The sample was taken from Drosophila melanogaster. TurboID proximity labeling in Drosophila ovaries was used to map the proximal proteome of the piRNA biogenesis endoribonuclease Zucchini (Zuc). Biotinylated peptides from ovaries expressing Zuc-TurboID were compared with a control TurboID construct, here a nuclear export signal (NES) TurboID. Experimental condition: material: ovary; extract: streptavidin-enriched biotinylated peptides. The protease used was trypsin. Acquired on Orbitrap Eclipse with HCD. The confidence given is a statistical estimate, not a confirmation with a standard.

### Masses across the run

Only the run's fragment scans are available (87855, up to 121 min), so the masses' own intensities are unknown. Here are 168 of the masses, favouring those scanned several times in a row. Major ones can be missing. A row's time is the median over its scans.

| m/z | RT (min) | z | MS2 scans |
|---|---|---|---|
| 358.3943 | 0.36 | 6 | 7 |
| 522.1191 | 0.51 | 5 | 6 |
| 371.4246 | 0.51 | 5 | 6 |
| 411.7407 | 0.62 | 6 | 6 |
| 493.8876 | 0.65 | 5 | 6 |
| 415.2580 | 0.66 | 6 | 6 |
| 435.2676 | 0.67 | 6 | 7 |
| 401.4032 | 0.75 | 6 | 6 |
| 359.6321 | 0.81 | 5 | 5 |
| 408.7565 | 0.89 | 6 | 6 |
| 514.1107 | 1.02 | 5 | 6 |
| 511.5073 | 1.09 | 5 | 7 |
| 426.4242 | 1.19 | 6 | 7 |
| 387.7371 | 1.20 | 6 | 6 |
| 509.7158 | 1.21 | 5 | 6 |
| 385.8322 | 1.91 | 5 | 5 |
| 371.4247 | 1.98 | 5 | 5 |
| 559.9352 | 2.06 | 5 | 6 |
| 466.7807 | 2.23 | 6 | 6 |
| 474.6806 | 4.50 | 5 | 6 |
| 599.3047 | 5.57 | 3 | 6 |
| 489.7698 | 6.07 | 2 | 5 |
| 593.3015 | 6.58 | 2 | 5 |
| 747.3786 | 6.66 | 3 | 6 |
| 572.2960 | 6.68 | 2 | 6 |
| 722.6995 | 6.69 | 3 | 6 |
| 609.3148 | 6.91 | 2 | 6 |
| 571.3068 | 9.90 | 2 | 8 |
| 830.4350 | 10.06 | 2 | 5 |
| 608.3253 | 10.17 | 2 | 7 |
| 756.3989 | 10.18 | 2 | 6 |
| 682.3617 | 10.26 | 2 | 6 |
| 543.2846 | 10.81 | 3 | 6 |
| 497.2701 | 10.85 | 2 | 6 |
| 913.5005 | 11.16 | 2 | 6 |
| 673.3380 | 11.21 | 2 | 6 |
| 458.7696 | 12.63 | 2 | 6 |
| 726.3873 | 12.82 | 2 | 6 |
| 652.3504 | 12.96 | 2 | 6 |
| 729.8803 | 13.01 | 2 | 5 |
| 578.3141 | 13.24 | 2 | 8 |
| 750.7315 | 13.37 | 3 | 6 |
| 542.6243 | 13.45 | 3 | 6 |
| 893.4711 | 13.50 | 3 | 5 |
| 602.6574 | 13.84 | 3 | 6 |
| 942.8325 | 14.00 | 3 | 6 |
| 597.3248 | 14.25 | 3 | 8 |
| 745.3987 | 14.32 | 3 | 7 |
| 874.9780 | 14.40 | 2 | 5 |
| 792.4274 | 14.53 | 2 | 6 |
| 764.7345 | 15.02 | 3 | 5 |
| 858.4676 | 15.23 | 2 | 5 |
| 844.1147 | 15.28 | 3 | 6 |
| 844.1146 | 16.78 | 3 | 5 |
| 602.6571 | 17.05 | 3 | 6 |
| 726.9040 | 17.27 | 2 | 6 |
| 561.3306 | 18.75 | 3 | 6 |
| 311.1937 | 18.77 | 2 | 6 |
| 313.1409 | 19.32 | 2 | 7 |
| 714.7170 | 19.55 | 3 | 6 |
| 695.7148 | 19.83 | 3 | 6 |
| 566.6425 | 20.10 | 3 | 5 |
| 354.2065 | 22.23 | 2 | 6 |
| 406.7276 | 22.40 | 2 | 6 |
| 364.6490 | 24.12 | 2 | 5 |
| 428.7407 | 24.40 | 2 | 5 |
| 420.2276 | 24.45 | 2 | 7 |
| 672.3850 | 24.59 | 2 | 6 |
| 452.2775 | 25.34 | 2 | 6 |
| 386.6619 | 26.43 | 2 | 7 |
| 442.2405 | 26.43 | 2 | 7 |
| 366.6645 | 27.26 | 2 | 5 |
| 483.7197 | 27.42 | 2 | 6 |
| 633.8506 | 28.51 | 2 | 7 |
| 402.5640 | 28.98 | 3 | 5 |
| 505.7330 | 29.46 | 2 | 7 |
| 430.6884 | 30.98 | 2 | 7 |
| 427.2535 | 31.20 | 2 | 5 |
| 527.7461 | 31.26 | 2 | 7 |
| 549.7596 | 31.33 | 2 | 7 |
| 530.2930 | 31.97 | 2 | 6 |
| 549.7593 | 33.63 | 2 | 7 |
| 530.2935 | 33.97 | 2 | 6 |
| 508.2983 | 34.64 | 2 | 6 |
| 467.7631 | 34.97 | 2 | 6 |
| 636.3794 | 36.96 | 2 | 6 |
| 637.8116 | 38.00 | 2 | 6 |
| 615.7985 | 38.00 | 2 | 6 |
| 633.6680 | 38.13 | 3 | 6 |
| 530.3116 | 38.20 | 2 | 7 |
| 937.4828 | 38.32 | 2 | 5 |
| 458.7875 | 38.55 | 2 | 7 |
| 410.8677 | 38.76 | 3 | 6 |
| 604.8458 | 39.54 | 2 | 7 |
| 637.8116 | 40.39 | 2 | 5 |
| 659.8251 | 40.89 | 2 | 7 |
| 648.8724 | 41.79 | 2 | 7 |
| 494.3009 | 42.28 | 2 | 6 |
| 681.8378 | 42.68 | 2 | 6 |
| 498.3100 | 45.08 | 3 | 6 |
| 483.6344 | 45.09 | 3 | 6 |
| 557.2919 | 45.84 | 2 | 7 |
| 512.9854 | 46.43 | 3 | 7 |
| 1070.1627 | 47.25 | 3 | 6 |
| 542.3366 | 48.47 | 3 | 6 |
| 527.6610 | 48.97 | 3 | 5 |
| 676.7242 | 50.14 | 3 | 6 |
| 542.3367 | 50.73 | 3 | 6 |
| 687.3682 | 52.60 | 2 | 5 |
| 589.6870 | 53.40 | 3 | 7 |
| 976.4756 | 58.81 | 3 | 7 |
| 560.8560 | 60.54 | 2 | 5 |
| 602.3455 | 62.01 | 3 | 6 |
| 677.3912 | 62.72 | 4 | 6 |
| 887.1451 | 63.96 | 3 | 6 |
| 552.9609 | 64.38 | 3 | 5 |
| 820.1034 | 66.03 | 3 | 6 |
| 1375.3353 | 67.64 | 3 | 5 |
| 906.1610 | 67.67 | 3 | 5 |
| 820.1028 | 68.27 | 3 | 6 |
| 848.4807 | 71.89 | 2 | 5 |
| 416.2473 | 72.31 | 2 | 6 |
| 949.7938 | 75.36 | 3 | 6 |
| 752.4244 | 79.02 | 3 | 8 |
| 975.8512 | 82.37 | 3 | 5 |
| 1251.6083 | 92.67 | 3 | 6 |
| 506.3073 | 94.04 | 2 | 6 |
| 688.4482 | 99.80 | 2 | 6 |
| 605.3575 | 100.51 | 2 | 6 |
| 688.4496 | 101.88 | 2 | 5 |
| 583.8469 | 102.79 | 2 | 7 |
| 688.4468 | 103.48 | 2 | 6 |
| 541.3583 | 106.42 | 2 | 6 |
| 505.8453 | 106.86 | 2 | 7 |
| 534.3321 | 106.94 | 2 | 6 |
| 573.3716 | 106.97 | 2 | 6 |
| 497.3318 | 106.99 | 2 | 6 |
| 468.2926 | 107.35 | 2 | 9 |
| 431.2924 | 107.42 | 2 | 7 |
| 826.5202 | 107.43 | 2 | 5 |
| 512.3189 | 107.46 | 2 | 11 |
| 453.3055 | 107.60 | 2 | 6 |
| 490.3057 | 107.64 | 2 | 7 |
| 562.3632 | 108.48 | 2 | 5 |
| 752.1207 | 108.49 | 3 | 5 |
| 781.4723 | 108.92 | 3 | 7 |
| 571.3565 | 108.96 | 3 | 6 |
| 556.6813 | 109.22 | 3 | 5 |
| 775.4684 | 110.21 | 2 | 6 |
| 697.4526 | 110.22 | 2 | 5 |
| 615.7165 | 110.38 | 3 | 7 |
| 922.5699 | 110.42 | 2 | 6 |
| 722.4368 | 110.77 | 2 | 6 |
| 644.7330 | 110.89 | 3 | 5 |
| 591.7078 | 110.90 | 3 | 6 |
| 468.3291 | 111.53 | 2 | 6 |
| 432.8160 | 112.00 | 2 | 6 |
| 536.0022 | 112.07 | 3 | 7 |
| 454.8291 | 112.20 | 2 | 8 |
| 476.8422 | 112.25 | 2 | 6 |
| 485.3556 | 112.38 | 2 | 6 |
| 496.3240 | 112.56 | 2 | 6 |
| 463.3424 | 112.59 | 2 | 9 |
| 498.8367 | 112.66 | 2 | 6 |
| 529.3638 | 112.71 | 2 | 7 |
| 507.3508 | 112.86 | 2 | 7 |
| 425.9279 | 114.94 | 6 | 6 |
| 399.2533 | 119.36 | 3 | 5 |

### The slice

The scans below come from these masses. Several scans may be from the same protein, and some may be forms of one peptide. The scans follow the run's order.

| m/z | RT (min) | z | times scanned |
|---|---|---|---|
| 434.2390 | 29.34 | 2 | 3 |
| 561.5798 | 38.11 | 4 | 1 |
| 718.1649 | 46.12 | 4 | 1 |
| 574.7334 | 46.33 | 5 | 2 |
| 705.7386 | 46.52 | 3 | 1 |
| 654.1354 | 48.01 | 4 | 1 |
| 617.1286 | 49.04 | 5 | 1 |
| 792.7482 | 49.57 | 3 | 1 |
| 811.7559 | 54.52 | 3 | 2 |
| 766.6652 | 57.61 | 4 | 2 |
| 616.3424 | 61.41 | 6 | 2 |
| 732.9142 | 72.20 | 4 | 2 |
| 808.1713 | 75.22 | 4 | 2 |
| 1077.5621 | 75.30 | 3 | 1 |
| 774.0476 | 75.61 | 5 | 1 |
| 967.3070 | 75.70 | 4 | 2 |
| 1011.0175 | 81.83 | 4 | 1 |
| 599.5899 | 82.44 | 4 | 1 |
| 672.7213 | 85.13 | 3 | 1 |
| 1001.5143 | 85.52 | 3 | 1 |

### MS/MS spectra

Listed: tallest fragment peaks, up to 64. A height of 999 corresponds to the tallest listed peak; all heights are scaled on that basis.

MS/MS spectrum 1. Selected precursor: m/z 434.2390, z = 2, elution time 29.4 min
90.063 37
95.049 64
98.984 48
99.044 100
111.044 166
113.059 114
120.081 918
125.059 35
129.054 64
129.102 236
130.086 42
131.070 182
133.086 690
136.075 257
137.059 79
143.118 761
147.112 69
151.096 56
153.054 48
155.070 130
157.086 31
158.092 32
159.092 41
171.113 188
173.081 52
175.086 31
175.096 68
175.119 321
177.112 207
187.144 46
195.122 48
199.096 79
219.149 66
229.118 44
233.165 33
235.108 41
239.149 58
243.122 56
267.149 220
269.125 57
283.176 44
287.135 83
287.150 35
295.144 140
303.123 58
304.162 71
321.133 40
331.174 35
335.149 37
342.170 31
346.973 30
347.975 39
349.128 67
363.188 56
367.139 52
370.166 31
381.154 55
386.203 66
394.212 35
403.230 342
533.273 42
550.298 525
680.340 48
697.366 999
Labelled peaks: {"y1": 175.12, "y2": 304.16, "y3": 403.23, "y4": 550.30, "y5": 697.37, "b2": 171.11, "y1-NH3": 158.09, "y2-NH3": 287.14, "y3-NH3": 386.20, "y4-NH3": 533.27, "y5-NH3": 680.34, "a2": 143.12, "internal-VE": 229.12, "internal-FF-CO": 267.15, "internal-FF": 295.14, "internal-VFF": 394.21, "immonium F": 120.08}
Best candidate: AVFFVER
Reliability: 0.99
From: Prohibitin (Phb2, A8DYI6)

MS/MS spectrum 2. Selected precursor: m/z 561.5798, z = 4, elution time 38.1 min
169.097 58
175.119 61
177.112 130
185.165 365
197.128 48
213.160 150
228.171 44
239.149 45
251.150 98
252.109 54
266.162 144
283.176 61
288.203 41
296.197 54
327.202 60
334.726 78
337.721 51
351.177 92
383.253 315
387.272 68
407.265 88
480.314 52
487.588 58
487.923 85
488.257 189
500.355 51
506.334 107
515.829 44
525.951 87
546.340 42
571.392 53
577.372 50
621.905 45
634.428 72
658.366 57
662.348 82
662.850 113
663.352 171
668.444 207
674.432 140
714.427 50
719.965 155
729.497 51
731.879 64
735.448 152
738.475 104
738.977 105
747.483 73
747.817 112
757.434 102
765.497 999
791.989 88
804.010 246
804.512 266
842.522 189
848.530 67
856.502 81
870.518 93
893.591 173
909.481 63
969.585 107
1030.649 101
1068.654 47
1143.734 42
Labelled peaks: {"y6": 729.50, "y12 2+": 735.45, "y13 2+": 791.99, "y14 2+": 848.53}
Best candidate: FNASQLITQRQQVSLLIRK
Reliability: 0.60
From: Prohibitin (Phb2, A8DYI6), if the peptide is right
Probably co-isolated: VLVNHPPLVVKPAPVVLHKPPAIVLR/5 at m/z 561.36, with y1 175.12, b2 213.16, y2 288.20, y3 387.27, y4 500.36, y5 571.39, y6 668.44, b7 757.43, y7 765.50, b8 870.52, y8 893.59, b9 969.59, y9 1030.65, b10 1068.65, y10 1143.73

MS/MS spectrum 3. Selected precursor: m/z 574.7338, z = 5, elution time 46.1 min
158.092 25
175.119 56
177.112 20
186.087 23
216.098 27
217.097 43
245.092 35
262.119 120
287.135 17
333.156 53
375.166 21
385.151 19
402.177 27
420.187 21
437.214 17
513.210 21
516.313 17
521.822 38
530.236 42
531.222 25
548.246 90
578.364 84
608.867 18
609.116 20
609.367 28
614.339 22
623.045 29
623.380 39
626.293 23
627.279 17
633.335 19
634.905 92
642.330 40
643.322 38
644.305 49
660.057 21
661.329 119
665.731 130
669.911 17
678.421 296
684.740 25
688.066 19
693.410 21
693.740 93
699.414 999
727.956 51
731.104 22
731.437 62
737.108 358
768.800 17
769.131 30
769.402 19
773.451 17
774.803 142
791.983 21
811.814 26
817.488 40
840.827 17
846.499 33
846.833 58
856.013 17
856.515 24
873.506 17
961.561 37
Labelled peaks: {"y1": 175.12, "y4": 516.31, "y6": 773.45, "y8 2+": 521.82, "y9 2+": 578.36, "y10 2+": 634.91, "y11 2+": 678.42, "y12 2+": 727.96, "y13 2+": 791.98, "y14 2+": 856.01, "y15 3+": 623.05, "y16 3+": 665.73, "y17 3+": 699.41, "y18 3+": 737.11, "y19 3+": 774.80, "y20 3+": 817.49, "y21 3+": 846.50, "b2": 262.12, "b3": 333.16, "b4": 420.19, "b5": 548.25, "b6": 661.33, "y1-NH3": 158.09, "y2-NH3": 287.14, "y11-NH3 2+": 669.91, "b2-NH3": 245.09, "b4-H2O": 402.18, "b5-H2O": 530.24, "b5-NH3": 531.22, "b6-H2O": 643.32, "b6-NH3": 644.31, "a6": 633.34, "internal-NA": 186.09, "internal-SQ": 216.10, "y15 3+ M+1": 623.38, "y21 3+ M+1": 846.83, "y14 2+ M+1": 856.52}
Best candidate: FNASQLITQRQQVSLLIRKELVER
Reliability: 0.99
From: Prohibitin (Phb2, A8DYI6)

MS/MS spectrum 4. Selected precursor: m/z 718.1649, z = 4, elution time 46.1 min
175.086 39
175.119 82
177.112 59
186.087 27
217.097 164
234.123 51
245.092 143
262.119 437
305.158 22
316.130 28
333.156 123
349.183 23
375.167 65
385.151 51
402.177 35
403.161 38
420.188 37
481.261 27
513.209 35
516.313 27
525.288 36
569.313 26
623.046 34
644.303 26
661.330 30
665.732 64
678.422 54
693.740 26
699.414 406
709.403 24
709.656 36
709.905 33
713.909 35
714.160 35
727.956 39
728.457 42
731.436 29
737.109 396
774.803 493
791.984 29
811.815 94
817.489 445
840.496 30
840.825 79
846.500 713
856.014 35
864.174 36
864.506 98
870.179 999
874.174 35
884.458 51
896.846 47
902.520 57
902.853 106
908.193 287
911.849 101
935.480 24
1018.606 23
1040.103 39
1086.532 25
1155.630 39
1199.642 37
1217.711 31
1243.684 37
Same neutral mass as scan 3, at another charge and at about the same time. The peaks in common include that scan's y14 2+, y15 3+, y16 3+, y17 3+, y18 3+, y19 3+, y20 3+ and y21 3+.
Labelled peaks: {"y1": 175.12, "y4": 516.31, "y11 2+": 678.42, "y12 2+": 727.96, "y13 2+": 791.98, "y14 2+": 856.01, "y15 3+": 623.05, "y16 3+": 665.73, "y17 3+": 699.41, "y18 3+": 737.11, "y19 3+": 774.80, "y20 3+": 817.49, "y21 3+": 846.50, "y22 3+": 870.18, "y23 3+": 908.19, "b2": 262.12, "b3": 333.16, "b4": 420.19, "b6": 661.33, "b2-NH3": 245.09, "b3-NH3": 316.13, "b4-H2O": 402.18, "b4-NH3": 403.16, "b6-NH3": 644.30, "b18-H2O 2+": 1040.10, "a2": 234.12, "a3": 305.16, "precursor-NH3 4+": 713.91, "internal-NA": 186.09, "precursor-NH3 4+ M+1": 714.16, "y12 2+ M+1": 728.46}
Best candidate: FNASQLITQRQQVSLLIRKELVER
Reliability: 0.99
From: Prohibitin (Phb2, A8DYI6)

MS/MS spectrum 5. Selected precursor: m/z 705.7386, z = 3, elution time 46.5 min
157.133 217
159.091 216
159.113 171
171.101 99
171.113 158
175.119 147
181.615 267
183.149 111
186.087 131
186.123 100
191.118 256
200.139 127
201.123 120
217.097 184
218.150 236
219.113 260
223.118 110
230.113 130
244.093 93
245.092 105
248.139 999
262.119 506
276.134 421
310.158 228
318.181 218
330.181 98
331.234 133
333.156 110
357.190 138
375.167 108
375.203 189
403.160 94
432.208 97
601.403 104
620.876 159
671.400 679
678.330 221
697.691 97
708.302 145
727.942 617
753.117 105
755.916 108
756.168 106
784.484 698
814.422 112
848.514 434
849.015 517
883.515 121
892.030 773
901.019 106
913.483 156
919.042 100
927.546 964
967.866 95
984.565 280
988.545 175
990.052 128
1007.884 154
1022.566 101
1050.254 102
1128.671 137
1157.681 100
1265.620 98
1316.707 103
Against scan 4, the neutral mass is about 754.44 Da lighter. Recurring here: that scan's b2, b3 and y1.
Labelled peaks: {"y1": 175.12, "y5": 601.40, "y10 2+": 620.88, "y11 2+": 671.40, "y12 2+": 727.94, "y13 2+": 784.48, "y14 2+": 848.51, "y15 2+": 892.03, "y16 2+": 927.55, "y17 2+": 984.57, "b2": 262.12, "b3": 333.16, "y15-NH3 2+": 883.52, "y16-NH3 2+": 919.04, "b2-NH3": 245.09, "b4-NH3": 403.16, "internal-NA": 186.09, "internal-SL": 201.12, "internal-TQ": 230.11, "y14 2+ M+1": 849.02}
Best candidate: FNASQLITQRQQVSLLIR
Reliability: 0.99
From: Prohibitin (Phb2, A8DYI6)

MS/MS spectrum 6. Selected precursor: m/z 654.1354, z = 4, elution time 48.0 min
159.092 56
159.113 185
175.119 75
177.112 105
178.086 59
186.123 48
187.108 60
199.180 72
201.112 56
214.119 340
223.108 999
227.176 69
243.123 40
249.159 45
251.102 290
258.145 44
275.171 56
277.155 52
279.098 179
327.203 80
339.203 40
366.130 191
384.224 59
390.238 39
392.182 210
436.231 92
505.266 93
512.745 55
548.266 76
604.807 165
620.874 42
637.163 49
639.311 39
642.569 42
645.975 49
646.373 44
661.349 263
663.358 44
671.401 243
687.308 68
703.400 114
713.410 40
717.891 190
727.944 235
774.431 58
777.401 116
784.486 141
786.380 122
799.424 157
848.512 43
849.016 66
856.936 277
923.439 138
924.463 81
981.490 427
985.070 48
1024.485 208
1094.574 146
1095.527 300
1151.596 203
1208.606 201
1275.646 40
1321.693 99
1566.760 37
Relative to scan 5, this peptide measures about 498.32 Da heavier. The peaks in common include that scan's y1, y10 2+, y11 2+, y12 2+, y13 2+ and y14 2+.
Labelled peaks: {"y1": 175.12, "y10 2+": 620.87, "y11 2+": 671.40, "y12 2+": 727.94, "y13 2+": 784.49, "y14 2+": 848.51, "b2": 187.11, "a2": 159.11, "y14 2+ M+1": 849.02}
Best candidate: SVIAKFNASQLITQRQQVSLLIR
Reliability: 0.90
From: Prohibitin (Phb2, A8DYI6)

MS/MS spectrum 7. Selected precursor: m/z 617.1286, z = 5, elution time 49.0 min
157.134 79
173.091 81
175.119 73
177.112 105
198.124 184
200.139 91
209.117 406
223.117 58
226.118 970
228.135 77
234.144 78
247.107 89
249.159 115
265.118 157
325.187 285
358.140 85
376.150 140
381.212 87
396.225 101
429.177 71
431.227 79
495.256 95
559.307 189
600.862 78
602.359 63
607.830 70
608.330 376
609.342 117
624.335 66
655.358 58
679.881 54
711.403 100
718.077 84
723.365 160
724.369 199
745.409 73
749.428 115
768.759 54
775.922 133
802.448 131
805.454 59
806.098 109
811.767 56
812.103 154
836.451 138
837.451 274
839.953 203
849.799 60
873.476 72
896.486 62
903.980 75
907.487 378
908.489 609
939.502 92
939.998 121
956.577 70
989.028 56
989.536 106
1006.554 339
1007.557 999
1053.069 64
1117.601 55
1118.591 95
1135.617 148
Labelled peaks: {"y5": 602.36, "y6": 749.43, "y7": 896.49, "y12 2+": 711.40, "y13 2+": 775.92, "y14 2+": 839.95, "y15 2+": 903.98, "y16 2+": 939.50, "y17 2+": 989.03, "y18 2+": 1053.07, "y20 3+": 768.76, "y21 3+": 811.77, "y2-H2O": 200.14, "b3-H2O": 376.15, "a2": 265.12, "y21 3+ M+1": 812.10, "y16 2+ M+1": 940.00, "y17 2+ M+1": 989.54}
Best candidate: EYTAAIEAKQVAQQEAQRAVFFVERAK
Reliability: 0.90
From: Prohibitin (Phb2, A8DYI6)

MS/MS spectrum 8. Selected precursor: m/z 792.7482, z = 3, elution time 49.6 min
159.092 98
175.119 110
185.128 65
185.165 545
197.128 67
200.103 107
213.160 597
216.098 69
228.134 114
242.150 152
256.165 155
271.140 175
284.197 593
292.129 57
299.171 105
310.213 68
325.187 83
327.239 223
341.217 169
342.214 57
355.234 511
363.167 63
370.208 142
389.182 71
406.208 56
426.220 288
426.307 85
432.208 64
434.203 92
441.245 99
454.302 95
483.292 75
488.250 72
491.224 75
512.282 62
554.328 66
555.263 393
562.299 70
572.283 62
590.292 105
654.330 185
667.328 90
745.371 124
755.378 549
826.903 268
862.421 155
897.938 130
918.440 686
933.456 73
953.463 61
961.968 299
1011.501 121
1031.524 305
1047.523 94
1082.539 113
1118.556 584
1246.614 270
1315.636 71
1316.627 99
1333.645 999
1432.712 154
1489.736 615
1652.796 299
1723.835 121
Labelled peaks: {"y1": 175.12, "y4": 426.22, "y5": 555.26, "y6": 654.33, "y7": 755.38, "y8": 918.44, "y9": 1031.52, "y10": 1118.56, "y11": 1246.61, "y12": 1333.65, "y12 2+": 667.33, "y13": 1432.71, "y14": 1489.74, "y14 2+": 745.37, "y15": 1652.80, "y15 2+": 826.90, "y16": 1723.84, "y16 2+": 862.42, "y17 2+": 897.94, "y18 2+": 933.46, "y19 2+": 961.97, "y20 2+": 1011.50, "y22 2+": 1082.54, "b2": 213.16, "b3": 284.20, "b4": 355.23, "b5": 454.30, "y12-H2O": 1315.64, "y12-NH3": 1316.63, "y19-NH3 2+": 953.46, "a2": 185.17, "a4": 327.24, "a5": 426.31, "internal-LA": 185.13, "internal-GAA": 200.10, "internal-SQ": 216.10, "internal-AVG": 228.13, "internal-AAV": 242.15, "internal-LAA": 256.17, "internal-GAAA": 271.14, "internal-AYG": 292.13, "internal-AAVG": 299.17, "internal-AAYG": 363.17}
Best candidate: VLAAVGAAAYGVSQSLYTVEGGHR
Reliability: 0.99
From: Prohibitin (Phb2, A8DYI6)

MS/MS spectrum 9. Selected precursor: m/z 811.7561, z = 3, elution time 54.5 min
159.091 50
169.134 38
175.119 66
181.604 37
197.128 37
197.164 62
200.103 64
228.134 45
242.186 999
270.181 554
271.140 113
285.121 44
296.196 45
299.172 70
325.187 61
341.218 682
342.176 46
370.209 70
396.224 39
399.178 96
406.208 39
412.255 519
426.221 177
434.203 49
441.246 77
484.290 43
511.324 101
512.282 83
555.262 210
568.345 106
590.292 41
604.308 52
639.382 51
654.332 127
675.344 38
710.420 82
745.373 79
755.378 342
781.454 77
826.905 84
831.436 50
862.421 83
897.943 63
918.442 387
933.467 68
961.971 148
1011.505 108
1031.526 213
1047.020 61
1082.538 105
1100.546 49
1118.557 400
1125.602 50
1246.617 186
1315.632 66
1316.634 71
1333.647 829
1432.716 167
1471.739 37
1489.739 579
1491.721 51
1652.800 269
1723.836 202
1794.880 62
Against scan 8, the neutral mass is about 57.02 Da heavier. Recurring here: that scan's y15 2+, y16, y16 2+, y17 2+, y18 2+, y19 2+, y20 2+ and y22 2+. Moved by the same mass: scan 8's b2 to 270.18, b3 to 341.22, b4 to 412.26, b5 to 511.32.
Labelled peaks: {"y1": 175.12, "y4": 426.22, "y5": 555.26, "y6": 654.33, "y7": 755.38, "y8": 918.44, "y9": 1031.53, "y10": 1118.56, "y11": 1246.62, "y12": 1333.65, "y13": 1432.72, "y14": 1489.74, "y14 2+": 745.37, "y15": 1652.80, "y15 2+": 826.91, "y16": 1723.84, "y16 2+": 862.42, "y17": 1794.88, "y17 2+": 897.94, "y18 2+": 933.47, "y19 2+": 961.97, "y20 2+": 1011.51, "y21 2+": 1047.02, "y22 2+": 1082.54, "b2": 270.18, "b3": 341.22, "b4": 412.26, "b5": 511.32, "b6": 568.35, "b7": 639.38, "b8": 710.42, "b9": 781.45, "y10-H2O": 1100.55, "y12-H2O": 1315.63, "y14-H2O": 1471.74, "a2": 242.19, "internal-GAA": 200.10, "internal-AVG": 228.13, "internal-GAAA": 271.14, "internal-AAVG": 299.17, "y12-H2O M+1": 1316.63}
Best candidate: (+57.02)-VLAAVGAAAYGVSQSLYTVEGGHR
Reliability: 0.70
From: Prohibitin (Phb2, A8DYI6), if the peptide is right

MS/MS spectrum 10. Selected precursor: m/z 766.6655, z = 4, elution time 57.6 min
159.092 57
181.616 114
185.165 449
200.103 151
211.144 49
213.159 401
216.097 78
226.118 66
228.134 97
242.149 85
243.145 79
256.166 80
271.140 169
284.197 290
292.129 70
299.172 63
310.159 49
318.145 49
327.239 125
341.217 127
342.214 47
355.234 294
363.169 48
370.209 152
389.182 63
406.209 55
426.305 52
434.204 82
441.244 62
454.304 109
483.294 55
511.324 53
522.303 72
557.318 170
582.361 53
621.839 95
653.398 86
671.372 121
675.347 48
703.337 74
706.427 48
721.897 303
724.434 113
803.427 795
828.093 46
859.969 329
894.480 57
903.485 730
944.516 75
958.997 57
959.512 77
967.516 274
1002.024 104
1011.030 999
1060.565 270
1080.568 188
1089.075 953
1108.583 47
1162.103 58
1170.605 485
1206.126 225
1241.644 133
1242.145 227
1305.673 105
Against scan 8, the neutral mass is about 687.41 Da heavier. The peaks in common include scan 8's b2, b3, b4 and b5. Shifted by that mass, divided by the ion's charge: that scan's y12 2+ to 1011.03 (y18 2+ here), y14 2+ to 1089.08 (y20 2+ here), y15 2+ to 1170.61 (y21 2+ here), y16 2+ to 1206.13 (y22 2+ here), y17 2+ to 1241.64 (y23 2+ here).
Labelled peaks: {"y4": 522.30, "y6": 706.43, "y10 2+": 557.32, "y11 2+": 621.84, "y12 2+": 671.37, "y13 2+": 721.90, "y14 2+": 803.43, "y15 2+": 859.97, "y16 2+": 903.49, "y17 2+": 967.52, "y18 2+": 1011.03, "y19 2+": 1060.57, "y20 2+": 1089.08, "y21 2+": 1170.61, "y22 2+": 1206.13, "y23 2+": 1241.64, "y23 3+": 828.09, "y25 2+": 1305.67, "b2": 213.16, "b3": 284.20, "b4": 355.23, "b5": 454.30, "b6": 511.32, "b7": 582.36, "b8": 653.40, "b9": 724.43, "b11": 944.52, "y16-H2O 2+": 894.48, "y17-NH3 2+": 959.00, "y18-H2O 2+": 1002.02, "y20-NH3 2+": 1080.57, "y21-NH3 2+": 1162.10, "a2": 185.17, "a4": 327.24, "a5": 426.31, "internal-GAA": 200.10, "internal-SQ": 216.10, "internal-AVG": 228.13, "internal-AAV": 242.15, "internal-LAA": 256.17, "internal-GAAA": 271.14, "internal-AYG": 292.13, "internal-AAVG": 299.17, "internal-AAYG": 363.17, "y23 2+ M+1": 1242.15}
Best candidate: VLAAVGAAAYGVSQSLYTVEGGHRAIIFSR
Reliability: 0.99
From: Prohibitin (Phb2, A8DYI6)

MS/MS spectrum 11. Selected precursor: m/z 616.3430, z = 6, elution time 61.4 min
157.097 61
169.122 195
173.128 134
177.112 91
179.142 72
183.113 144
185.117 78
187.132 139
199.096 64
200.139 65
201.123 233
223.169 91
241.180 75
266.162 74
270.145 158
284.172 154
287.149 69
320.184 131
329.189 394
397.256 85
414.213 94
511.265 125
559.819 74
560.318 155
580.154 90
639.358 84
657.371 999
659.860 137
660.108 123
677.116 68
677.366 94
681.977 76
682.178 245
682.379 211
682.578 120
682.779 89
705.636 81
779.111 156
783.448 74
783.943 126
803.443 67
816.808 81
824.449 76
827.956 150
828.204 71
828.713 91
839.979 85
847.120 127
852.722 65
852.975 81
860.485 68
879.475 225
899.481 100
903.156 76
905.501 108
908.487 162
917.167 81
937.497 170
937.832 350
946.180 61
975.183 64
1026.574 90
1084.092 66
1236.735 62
Labelled peaks: {"y2": 284.17, "y3": 397.26, "y4": 560.32, "y5": 657.37, "y5 2+": 329.19, "y20 3+": 779.11, "y21 3+": 816.81, "y22 3+": 860.49, "b2": 201.12, "b25 3+": 899.48, "b27 3+": 975.18, "y2-H2O": 266.16, "b2-H2O": 183.11, "b3-H2O": 270.15, "a2": 173.13, "internal-YLH": 414.21, "internal-PYLH": 511.27}
Best candidate: ISSPTGSKDLQMINISLRVLSRPDSLNLPYLHK
Reliability: 0.90
From: Prohibitin (Phb2, A8DYI6)

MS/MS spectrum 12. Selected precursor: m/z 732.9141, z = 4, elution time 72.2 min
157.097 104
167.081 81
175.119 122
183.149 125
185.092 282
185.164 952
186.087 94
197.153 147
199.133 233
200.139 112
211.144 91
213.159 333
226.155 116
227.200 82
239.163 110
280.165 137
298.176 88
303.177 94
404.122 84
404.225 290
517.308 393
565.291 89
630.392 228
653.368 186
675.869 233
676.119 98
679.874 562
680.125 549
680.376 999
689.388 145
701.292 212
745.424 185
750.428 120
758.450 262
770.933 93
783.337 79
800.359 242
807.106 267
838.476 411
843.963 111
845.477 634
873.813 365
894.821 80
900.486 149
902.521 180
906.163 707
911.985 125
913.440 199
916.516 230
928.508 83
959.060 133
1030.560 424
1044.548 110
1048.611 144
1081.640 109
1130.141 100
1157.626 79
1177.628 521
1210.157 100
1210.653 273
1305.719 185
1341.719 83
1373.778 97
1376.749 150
Labelled peaks: {"y1": 175.12, "y2": 303.18, "y3": 404.23, "y4": 517.31, "y5": 630.39, "y6": 758.45, "y7": 845.48, "y8": 916.52, "y9": 1030.56, "y10": 1177.63, "y11": 1305.72, "y11 2+": 653.37, "y12": 1376.75, "y13 2+": 745.42, "y15 2+": 838.48, "y16 2+": 902.52, "y17 2+": 959.06, "y20 2+": 1130.14, "y21 2+": 1210.16, "y21 3+": 807.11, "y23 3+": 873.81, "y24 3+": 906.16, "b2": 213.16, "b8": 913.44, "y12-H2O 2+": 679.87, "y12-NH3 2+": 680.38, "a2": 185.16, "internal-PS-CO": 157.10, "internal-PS-H2O": 167.08, "internal-LP-CO": 183.15, "internal-PS": 185.09, "internal-NA": 186.09, "internal-AK": 200.14, "internal-LP": 211.14, "internal-LPS-H2O": 280.17, "internal-LPS": 298.18, "internal-C(+57.02)NE": 404.12, "internal-PSIC(+57.02)NE": 701.29, "y21 2+ M+1": 1210.65}
Best candidate: VLPSIC(+57.02)NEVLKSVIAKFNASQLITQR
Reliability: 0.99
From: Prohibitin (Phb2, A8DYI6)

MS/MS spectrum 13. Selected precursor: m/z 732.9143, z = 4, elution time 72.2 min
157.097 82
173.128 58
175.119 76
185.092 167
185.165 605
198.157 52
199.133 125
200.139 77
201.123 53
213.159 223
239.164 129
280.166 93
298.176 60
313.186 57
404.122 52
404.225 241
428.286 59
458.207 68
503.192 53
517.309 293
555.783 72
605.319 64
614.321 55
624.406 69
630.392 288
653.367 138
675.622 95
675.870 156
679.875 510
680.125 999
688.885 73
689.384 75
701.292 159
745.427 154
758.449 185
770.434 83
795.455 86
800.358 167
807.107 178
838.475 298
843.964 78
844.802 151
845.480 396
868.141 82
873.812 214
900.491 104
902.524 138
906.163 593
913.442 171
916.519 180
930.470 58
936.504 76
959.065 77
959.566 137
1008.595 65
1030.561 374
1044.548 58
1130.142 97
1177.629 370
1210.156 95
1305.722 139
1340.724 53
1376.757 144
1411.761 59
Same precursor as scan 12 and at about the same time. The peaks in common include that scan's y15 2+, y16 2+, y17 2+, y20 2+, y21 2+, y21 3+, y23 3+ and y24 3+.
Labelled peaks: {"y1": 175.12, "y3": 404.23, "y4": 517.31, "y5": 630.39, "y6": 758.45, "y7": 845.48, "y8": 916.52, "y9": 1030.56, "y10": 1177.63, "y11": 1305.72, "y11 2+": 653.37, "y12": 1376.76, "y12 2+": 688.89, "y13 2+": 745.43, "y15 2+": 838.48, "y16 2+": 902.52, "y17 2+": 959.07, "y18 2+": 1008.60, "y20 2+": 1130.14, "y21 2+": 1210.16, "y21 3+": 807.11, "y22 3+": 844.80, "y23 3+": 873.81, "y24 3+": 906.16, "b2": 213.16, "b8": 913.44, "b12": 1340.72, "y12-H2O 2+": 679.88, "a2": 185.17, "internal-PS-CO": 157.10, "internal-SI-CO": 173.13, "internal-PS": 185.09, "internal-AK": 200.14, "internal-SI": 201.12, "internal-LPS-H2O": 280.17, "internal-LPS": 298.18, "internal-C(+57.02)NE": 404.12, "internal-VLKS": 428.29, "internal-PSIC(+57.02)": 458.21, "internal-C(+57.02)NEV": 503.19, "internal-PSIC(+57.02)NE": 701.29, "y12 2+ M+1": 689.38, "y17 2+ M+1": 959.57}
Best candidate: VLPSIC(+57.02)NEVLKSVIAKFNASQLITQR
Reliability: 0.99
From: Prohibitin (Phb2, A8DYI6)

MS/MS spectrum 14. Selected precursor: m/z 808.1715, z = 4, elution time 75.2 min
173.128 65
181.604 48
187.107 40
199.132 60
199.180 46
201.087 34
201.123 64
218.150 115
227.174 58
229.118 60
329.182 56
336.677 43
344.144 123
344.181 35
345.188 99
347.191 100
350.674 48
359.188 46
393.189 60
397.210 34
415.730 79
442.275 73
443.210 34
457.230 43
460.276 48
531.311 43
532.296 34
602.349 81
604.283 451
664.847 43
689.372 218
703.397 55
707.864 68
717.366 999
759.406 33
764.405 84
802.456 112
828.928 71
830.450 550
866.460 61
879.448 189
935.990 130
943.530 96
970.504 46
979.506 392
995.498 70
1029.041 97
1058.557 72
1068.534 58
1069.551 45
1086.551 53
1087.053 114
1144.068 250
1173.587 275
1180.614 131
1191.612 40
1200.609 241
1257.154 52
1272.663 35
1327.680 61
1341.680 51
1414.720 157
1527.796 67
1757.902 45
Labelled peaks: {"y2": 218.15, "y3": 347.19, "y4": 460.28, "y5": 531.31, "y6": 602.35, "y7": 703.40, "y8": 866.46, "y9": 995.50, "y11": 1180.61, "y12": 1327.68, "y13": 1414.72, "y13 2+": 707.86, "y14": 1527.80, "y14 2+": 764.41, "y15 2+": 828.93, "y16": 1757.90, "y16 2+": 879.45, "y17 2+": 935.99, "y18 2+": 979.51, "y19 2+": 1029.04, "y20 2+": 1086.55, "y21 2+": 1144.07, "y22 2+": 1200.61, "y23 2+": 1257.15, "b5": 604.28, "b6": 717.37, "b6 2+": 359.19, "b7": 830.45, "b7 2+": 415.73, "b8": 943.53, "b9": 1058.56, "b10": 1173.59, "b11": 1272.66, "y2-NH3": 201.12, "y3-H2O": 329.18, "y18-H2O 2+": 970.50, "y22-H2O 2+": 1191.61, "b6-NH3 2+": 350.67, "b12-H2O": 1341.68, "a6": 689.37, "a7": 802.46, "internal-VS": 187.11, "internal-II-CO": 199.18, "internal-EA": 201.09, "internal-II": 227.17, "internal-LD": 229.12, "internal-LDD": 344.14, "internal-LTE": 344.18, "internal-LDDV": 443.21, "internal-ILDD": 457.23, "y20 2+ M+1": 1087.05}
Best candidate: ARDFNIILDDVSLTELSFGKEYTAAIEAK
Reliability: 0.99
From: Prohibitin (Phb2, A8DYI6)

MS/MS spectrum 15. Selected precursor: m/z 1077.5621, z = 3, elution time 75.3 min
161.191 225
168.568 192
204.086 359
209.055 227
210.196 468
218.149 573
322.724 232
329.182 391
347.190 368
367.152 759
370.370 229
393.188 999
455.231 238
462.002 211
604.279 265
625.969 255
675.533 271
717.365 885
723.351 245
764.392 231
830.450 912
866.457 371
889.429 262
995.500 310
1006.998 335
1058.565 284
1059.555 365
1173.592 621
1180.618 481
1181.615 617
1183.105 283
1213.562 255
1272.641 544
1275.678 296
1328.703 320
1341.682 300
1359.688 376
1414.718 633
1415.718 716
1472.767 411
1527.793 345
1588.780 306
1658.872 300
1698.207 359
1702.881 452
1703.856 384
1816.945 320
Labelled peaks: {"y2": 218.15, "y3": 347.19, "y8": 866.46, "y9": 995.50, "y11": 1180.62, "y13": 1414.72, "y14": 1527.79, "b5": 604.28, "b6": 717.37, "b7": 830.45, "b9": 1058.57, "b10": 1173.59, "b11": 1272.64, "b12": 1359.69, "b13": 1472.77, "y3-H2O": 329.18, "b12-H2O": 1341.68, "y11 M+1": 1181.62, "y13 M+1": 1415.72}
Best candidate: ARDFNIILDDVSLTELSFGKEYTAAIEAK selected as M+1
Reliability: 0.99
From: Prohibitin (Phb2, A8DYI6)

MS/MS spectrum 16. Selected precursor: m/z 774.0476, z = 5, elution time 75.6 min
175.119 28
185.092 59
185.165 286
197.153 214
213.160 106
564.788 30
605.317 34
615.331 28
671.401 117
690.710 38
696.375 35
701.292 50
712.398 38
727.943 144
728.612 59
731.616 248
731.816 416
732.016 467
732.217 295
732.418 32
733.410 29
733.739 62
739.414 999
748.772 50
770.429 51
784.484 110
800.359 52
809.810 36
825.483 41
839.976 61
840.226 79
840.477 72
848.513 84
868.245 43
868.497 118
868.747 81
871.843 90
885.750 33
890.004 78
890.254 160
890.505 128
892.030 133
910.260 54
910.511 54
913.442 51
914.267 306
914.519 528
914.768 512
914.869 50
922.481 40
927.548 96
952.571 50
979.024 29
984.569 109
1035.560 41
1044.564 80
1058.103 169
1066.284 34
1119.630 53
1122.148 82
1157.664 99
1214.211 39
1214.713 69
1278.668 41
Against scan 13, the neutral mass is about 937.57 Da heavier. The peaks in common include that scan's b2, b8 and y1. Moved by the same mass, divided by the ion's charge: scan 13's y11 2+ to 1122.15 (y19 2+ here), y12 2+ to 1157.66 (y20 2+ here), y13 2+ to 1214.21 (y21 2+ here), y21 3+ to 1119.63 (y29 3+ here).
Labelled peaks: {"y1": 175.12, "y11 2+": 671.40, "y12 2+": 727.94, "y13 2+": 784.48, "y14 2+": 848.51, "y15 2+": 892.03, "y16 2+": 927.55, "y17 2+": 984.57, "y18 2+": 1058.10, "y19 2+": 1122.15, "y20 2+": 1157.66, "y21 2+": 1214.21, "y21 3+": 809.81, "y23 3+": 871.84, "y28 3+": 1066.28, "y29 3+": 1119.63, "y32 5+": 731.62, "b2": 213.16, "b8": 913.44, "a2": 185.17, "internal-PSIC(+57.02)NE": 701.29, "y32 5+ M+1": 731.82, "y32 5+ M+2": 732.02, "y32 5+ M+3": 732.22, "y21 2+ M+1": 1214.71}
Best candidate: VLPSIC(+57.02)NEVLKSVIAKFNASQLITQRQQVSLLIR
Reliability: 0.99
From: Prohibitin (Phb2, A8DYI6)

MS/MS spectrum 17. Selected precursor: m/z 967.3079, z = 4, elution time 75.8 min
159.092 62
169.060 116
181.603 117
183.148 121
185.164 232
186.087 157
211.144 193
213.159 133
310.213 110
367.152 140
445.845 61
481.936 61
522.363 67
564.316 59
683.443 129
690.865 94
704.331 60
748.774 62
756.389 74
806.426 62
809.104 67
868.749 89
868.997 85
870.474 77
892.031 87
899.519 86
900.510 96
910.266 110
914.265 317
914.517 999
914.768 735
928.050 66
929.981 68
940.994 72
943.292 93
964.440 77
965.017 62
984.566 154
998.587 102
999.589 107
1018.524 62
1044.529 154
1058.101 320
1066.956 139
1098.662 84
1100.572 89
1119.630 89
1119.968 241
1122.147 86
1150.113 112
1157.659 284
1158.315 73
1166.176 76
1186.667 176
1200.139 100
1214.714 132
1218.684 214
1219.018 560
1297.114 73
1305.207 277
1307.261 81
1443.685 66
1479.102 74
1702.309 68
The same neutral mass as scan 16, at another charge and at about the same time. The peaks in common include that scan's b2, y15 2+, y17 2+, y18 2+, y19 2+, y20 2+ and y29 3+.
Labelled peaks: {"y15 2+": 892.03, "y17 2+": 984.57, "y18 2+": 1058.10, "y19 2+": 1122.15, "y20 2+": 1157.66, "y23 2+": 1307.26, "y29 3+": 1119.63, "y32 3+": 1218.68, "y32 4+": 914.27, "b2": 213.16, "b3": 310.21, "b21 2+": 1150.11, "y6-NH3": 683.44, "b24-NH3 2+": 1305.21, "a2": 185.16, "y32 4+ M+1": 914.52, "y32 4+ M+2": 914.77, "y29 3+ M+1": 1119.97, "y32 3+ M+1": 1219.02}
Best candidate: VLPSIC(+57.02)NEVLKSVIAKFNASQLITQRQQVSLLIR
Reliability: 0.90
From: Prohibitin (Phb2, A8DYI6)

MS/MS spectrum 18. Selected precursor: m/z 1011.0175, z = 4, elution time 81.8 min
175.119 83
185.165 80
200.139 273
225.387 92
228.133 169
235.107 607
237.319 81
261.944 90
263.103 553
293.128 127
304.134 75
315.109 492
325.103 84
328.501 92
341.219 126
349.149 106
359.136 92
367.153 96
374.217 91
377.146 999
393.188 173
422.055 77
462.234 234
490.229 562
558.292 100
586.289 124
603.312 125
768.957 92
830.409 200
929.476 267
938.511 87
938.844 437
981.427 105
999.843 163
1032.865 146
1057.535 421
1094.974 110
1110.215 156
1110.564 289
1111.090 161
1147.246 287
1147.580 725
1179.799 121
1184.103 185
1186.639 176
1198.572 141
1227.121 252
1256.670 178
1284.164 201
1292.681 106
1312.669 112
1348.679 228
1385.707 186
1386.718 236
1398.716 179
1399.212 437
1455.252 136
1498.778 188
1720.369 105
Labelled peaks: {"y1": 175.12, "y3": 374.22, "y7": 830.41, "y8": 929.48, "y9": 1057.54, "y11": 1256.67, "y12": 1385.71, "y13": 1498.78, "y22 2+": 1227.12, "y25 2+": 1398.72, "y26 2+": 1455.25, "b2": 263.10, "b3": 377.15, "b4": 490.23, "b5": 603.31, "b3-H2O": 359.14, "b5-NH3": 586.29, "a2": 235.11, "a3": 349.15, "a4": 462.23, "internal-AK": 200.14, "internal-NI": 228.13, "internal-NII": 341.22, "y12 M+1": 1386.72, "y25 2+ M+1": 1399.21}
Best candidate: DFNIILDDVSLTELSFGKEYTAAIEAKQVAQQEAQR
Reliability: 0.90
From: Prohibitin (Phb2, A8DYI6)

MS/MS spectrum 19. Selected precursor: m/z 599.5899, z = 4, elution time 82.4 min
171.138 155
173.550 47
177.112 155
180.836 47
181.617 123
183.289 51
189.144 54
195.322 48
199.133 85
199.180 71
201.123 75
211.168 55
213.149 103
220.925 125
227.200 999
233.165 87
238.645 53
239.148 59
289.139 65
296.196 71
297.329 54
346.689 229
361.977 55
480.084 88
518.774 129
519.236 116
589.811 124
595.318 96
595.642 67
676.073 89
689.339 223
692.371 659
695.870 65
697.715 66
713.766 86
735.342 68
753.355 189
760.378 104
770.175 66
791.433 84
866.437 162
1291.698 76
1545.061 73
Labelled peaks: {"y5": 595.32, "y6": 692.37, "y6 2+": 346.69, "y7": 791.43, "b8": 753.36, "b9": 866.44, "b11 2+": 518.77, "b13 2+": 589.81, "b14": 1291.70, "b8-H2O": 735.34}
Best candidate: EIHSTGAGLVAAALISIVPGYISR
Reliability: 0.90
From: Dolichyl-diphosphooligosaccharide--protein glycosyltransferase subunit STT3A (CG1518-RA, B3DN57)

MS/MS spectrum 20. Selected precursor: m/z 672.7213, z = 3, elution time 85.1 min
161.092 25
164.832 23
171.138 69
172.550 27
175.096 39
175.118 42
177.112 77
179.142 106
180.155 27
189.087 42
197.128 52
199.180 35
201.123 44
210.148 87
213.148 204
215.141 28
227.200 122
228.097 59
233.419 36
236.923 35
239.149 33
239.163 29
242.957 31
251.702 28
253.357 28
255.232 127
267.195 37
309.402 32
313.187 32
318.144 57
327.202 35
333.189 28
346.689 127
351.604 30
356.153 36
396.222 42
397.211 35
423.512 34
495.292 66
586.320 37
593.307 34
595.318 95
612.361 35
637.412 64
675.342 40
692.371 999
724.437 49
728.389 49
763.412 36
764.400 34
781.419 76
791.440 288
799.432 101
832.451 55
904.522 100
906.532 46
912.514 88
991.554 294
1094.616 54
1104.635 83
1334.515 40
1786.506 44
Against scan 19, this peptide measures about 379.19 Da lighter. The peaks in common include that scan's y5, y6, y6 2+ and y7. Moved by the same mass: scan 19's b14 to 912.51 (b11 here).
Labelled peaks: {"y1": 175.12, "y5": 595.32, "y6": 692.37, "y6 2+": 346.69, "y7": 791.44, "y7 2+": 396.22, "y8": 904.52, "y9": 991.55, "y10": 1104.64, "b2": 189.09, "b7": 586.32, "b9": 728.39, "b10": 799.43, "b11": 912.51, "y6-NH3": 675.34, "b3-H2O": 228.10, "b5-H2O": 356.15, "b10-H2O": 781.42, "b13-H2O": 1094.62, "a2": 161.09, "internal-VP": 197.13, "internal-IS": 201.12, "internal-VAAA": 313.19, "internal-PGY": 318.14, "internal-AAAL": 327.20}
Best candidate: STGAGLVAAALISIVPGYISR
Reliability: 0.99
From: Dolichyl-diphosphooligosaccharide--protein glycosyltransferase subunit STT3A (CG1518-RA, B3DN57)

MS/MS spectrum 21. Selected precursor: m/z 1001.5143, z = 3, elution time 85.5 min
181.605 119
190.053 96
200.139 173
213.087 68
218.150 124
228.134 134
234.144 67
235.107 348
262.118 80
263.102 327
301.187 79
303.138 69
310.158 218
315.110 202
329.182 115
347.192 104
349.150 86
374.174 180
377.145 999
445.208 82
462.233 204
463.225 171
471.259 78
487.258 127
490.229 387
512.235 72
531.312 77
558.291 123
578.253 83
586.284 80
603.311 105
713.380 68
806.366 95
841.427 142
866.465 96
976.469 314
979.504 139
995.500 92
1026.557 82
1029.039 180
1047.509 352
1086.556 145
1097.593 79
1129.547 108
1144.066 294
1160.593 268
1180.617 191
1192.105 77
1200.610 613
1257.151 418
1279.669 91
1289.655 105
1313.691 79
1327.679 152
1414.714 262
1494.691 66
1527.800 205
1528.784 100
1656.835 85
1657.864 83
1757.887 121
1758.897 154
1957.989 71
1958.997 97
Relative to scan 14, the neutral mass is about 227.14 Da lighter. Recurring here: scan 14's y14, y16, y18 2+, y19 2+, y20 2+, y21 2+, y22 2+ and y23 2+. Moved by the same mass: scan 14's b5 to 377.15 (b3 here), b6 to 490.23 (b4 here), b7 to 603.31 (b5 here).
Labelled peaks: {"y2": 218.15, "y3": 347.19, "y5": 531.31, "y8": 866.47, "y9": 995.50, "y11": 1180.62, "y12": 1327.68, "y13": 1414.71, "y14": 1527.80, "y15": 1656.84, "y16": 1757.89, "y18": 1957.99, "y18 2+": 979.50, "y19 2+": 1029.04, "y20 2+": 1086.56, "y21 2+": 1144.07, "y22 2+": 1200.61, "y23 2+": 1257.15, "y24 2+": 1313.69, "b2": 263.10, "b3": 377.15, "b4": 490.23, "b5": 603.31, "y2-H2O": 200.14, "y3-H2O": 329.18, "b5-NH3": 586.28, "a2": 235.11, "a3": 349.15, "a4": 462.23, "internal-NI": 228.13, "internal-FN": 262.12, "y16 M+1": 1758.90, "y18 M+1": 1959.00}
Best candidate: DFNIILDDVSLTELSFGKEYTAAIEAK
Reliability: 0.99
From: Prohibitin (Phb2, A8DYI6)

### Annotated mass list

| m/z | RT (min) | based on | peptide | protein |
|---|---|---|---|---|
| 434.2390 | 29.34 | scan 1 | AVFFVER | Phb2 |
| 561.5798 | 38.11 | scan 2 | FNASQLITQRQQVSLLIRK (uncertain) | Phb2, if the peptide is right |
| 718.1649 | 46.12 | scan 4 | FNASQLITQRQQVSLLIRKELVER | Phb2 |
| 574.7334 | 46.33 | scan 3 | FNASQLITQRQQVSLLIRKELVER | Phb2 |
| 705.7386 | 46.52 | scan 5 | FNASQLITQRQQVSLLIR | Phb2 |
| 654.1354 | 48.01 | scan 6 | SVIAKFNASQLITQRQQVSLLIR | Phb2 |
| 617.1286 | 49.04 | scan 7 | EYTAAIEAKQVAQQEAQRAVFFVERAK | Phb2 |
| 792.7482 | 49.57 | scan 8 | VLAAVGAAAYGVSQSLYTVEGGHR | Phb2 |
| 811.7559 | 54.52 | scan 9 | (+57.02)-VLAAVGAAAYGVSQSLYTVEGGHR (uncertain) | Phb2, if the peptide is right |
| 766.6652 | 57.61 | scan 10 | VLAAVGAAAYGVSQSLYTVEGGHRAIIFSR | Phb2 |
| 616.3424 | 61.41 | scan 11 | ISSPTGSKDLQMINISLRVLSRPDSLNLPYLHK | Phb2 |
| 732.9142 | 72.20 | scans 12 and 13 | VLPSIC(+57.02)NEVLKSVIAKFNASQLITQR | Phb2 |
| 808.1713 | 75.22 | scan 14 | ARDFNIILDDVSLTELSFGKEYTAAIEAK | Phb2 |
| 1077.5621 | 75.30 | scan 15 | ARDFNIILDDVSLTELSFGKEYTAAIEAK selected as M+1 | Phb2 |
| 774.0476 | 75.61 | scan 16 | VLPSIC(+57.02)NEVLKSVIAKFNASQLITQRQQVSLLIR | Phb2 |
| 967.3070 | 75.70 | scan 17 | VLPSIC(+57.02)NEVLKSVIAKFNASQLITQRQQVSLLIR | Phb2 |
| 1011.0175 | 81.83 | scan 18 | DFNIILDDVSLTELSFGKEYTAAIEAKQVAQQEAQR | Phb2 |
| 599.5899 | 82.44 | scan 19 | EIHSTGAGLVAAALISIVPGYISR | Dolichyl-diphosphooligosaccharide--protein glycosyltransferase subunit STT3A (B3DN57) |
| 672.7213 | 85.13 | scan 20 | STGAGLVAAALISIVPGYISR | Dolichyl-diphosphooligosaccharide--protein glycosyltransferase subunit STT3A (B3DN57) |
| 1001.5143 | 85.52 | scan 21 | DFNIILDDVSLTELSFGKEYTAAIEAK | Phb2 |

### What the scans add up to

- Scans 1, 3, 4, 5, 6, 7, 8, 10, 11, 12, 13, 14, 15, 16, 17, 18 and 21: 13 peptides of Prohibitin (Phb2, A8DYI6). These scans cover residues 27-56, 91-123 and 133-219 of its 338 residues. Scans 2 and 9 may belong here too.
- Scans 19 and 20: 2 peptides of Dolichyl-diphosphooligosaccharide--protein glycosyltransferase subunit STT3A (CG1518-RA, B3DN57). These scans cover residues 149-172 of its 721 residues.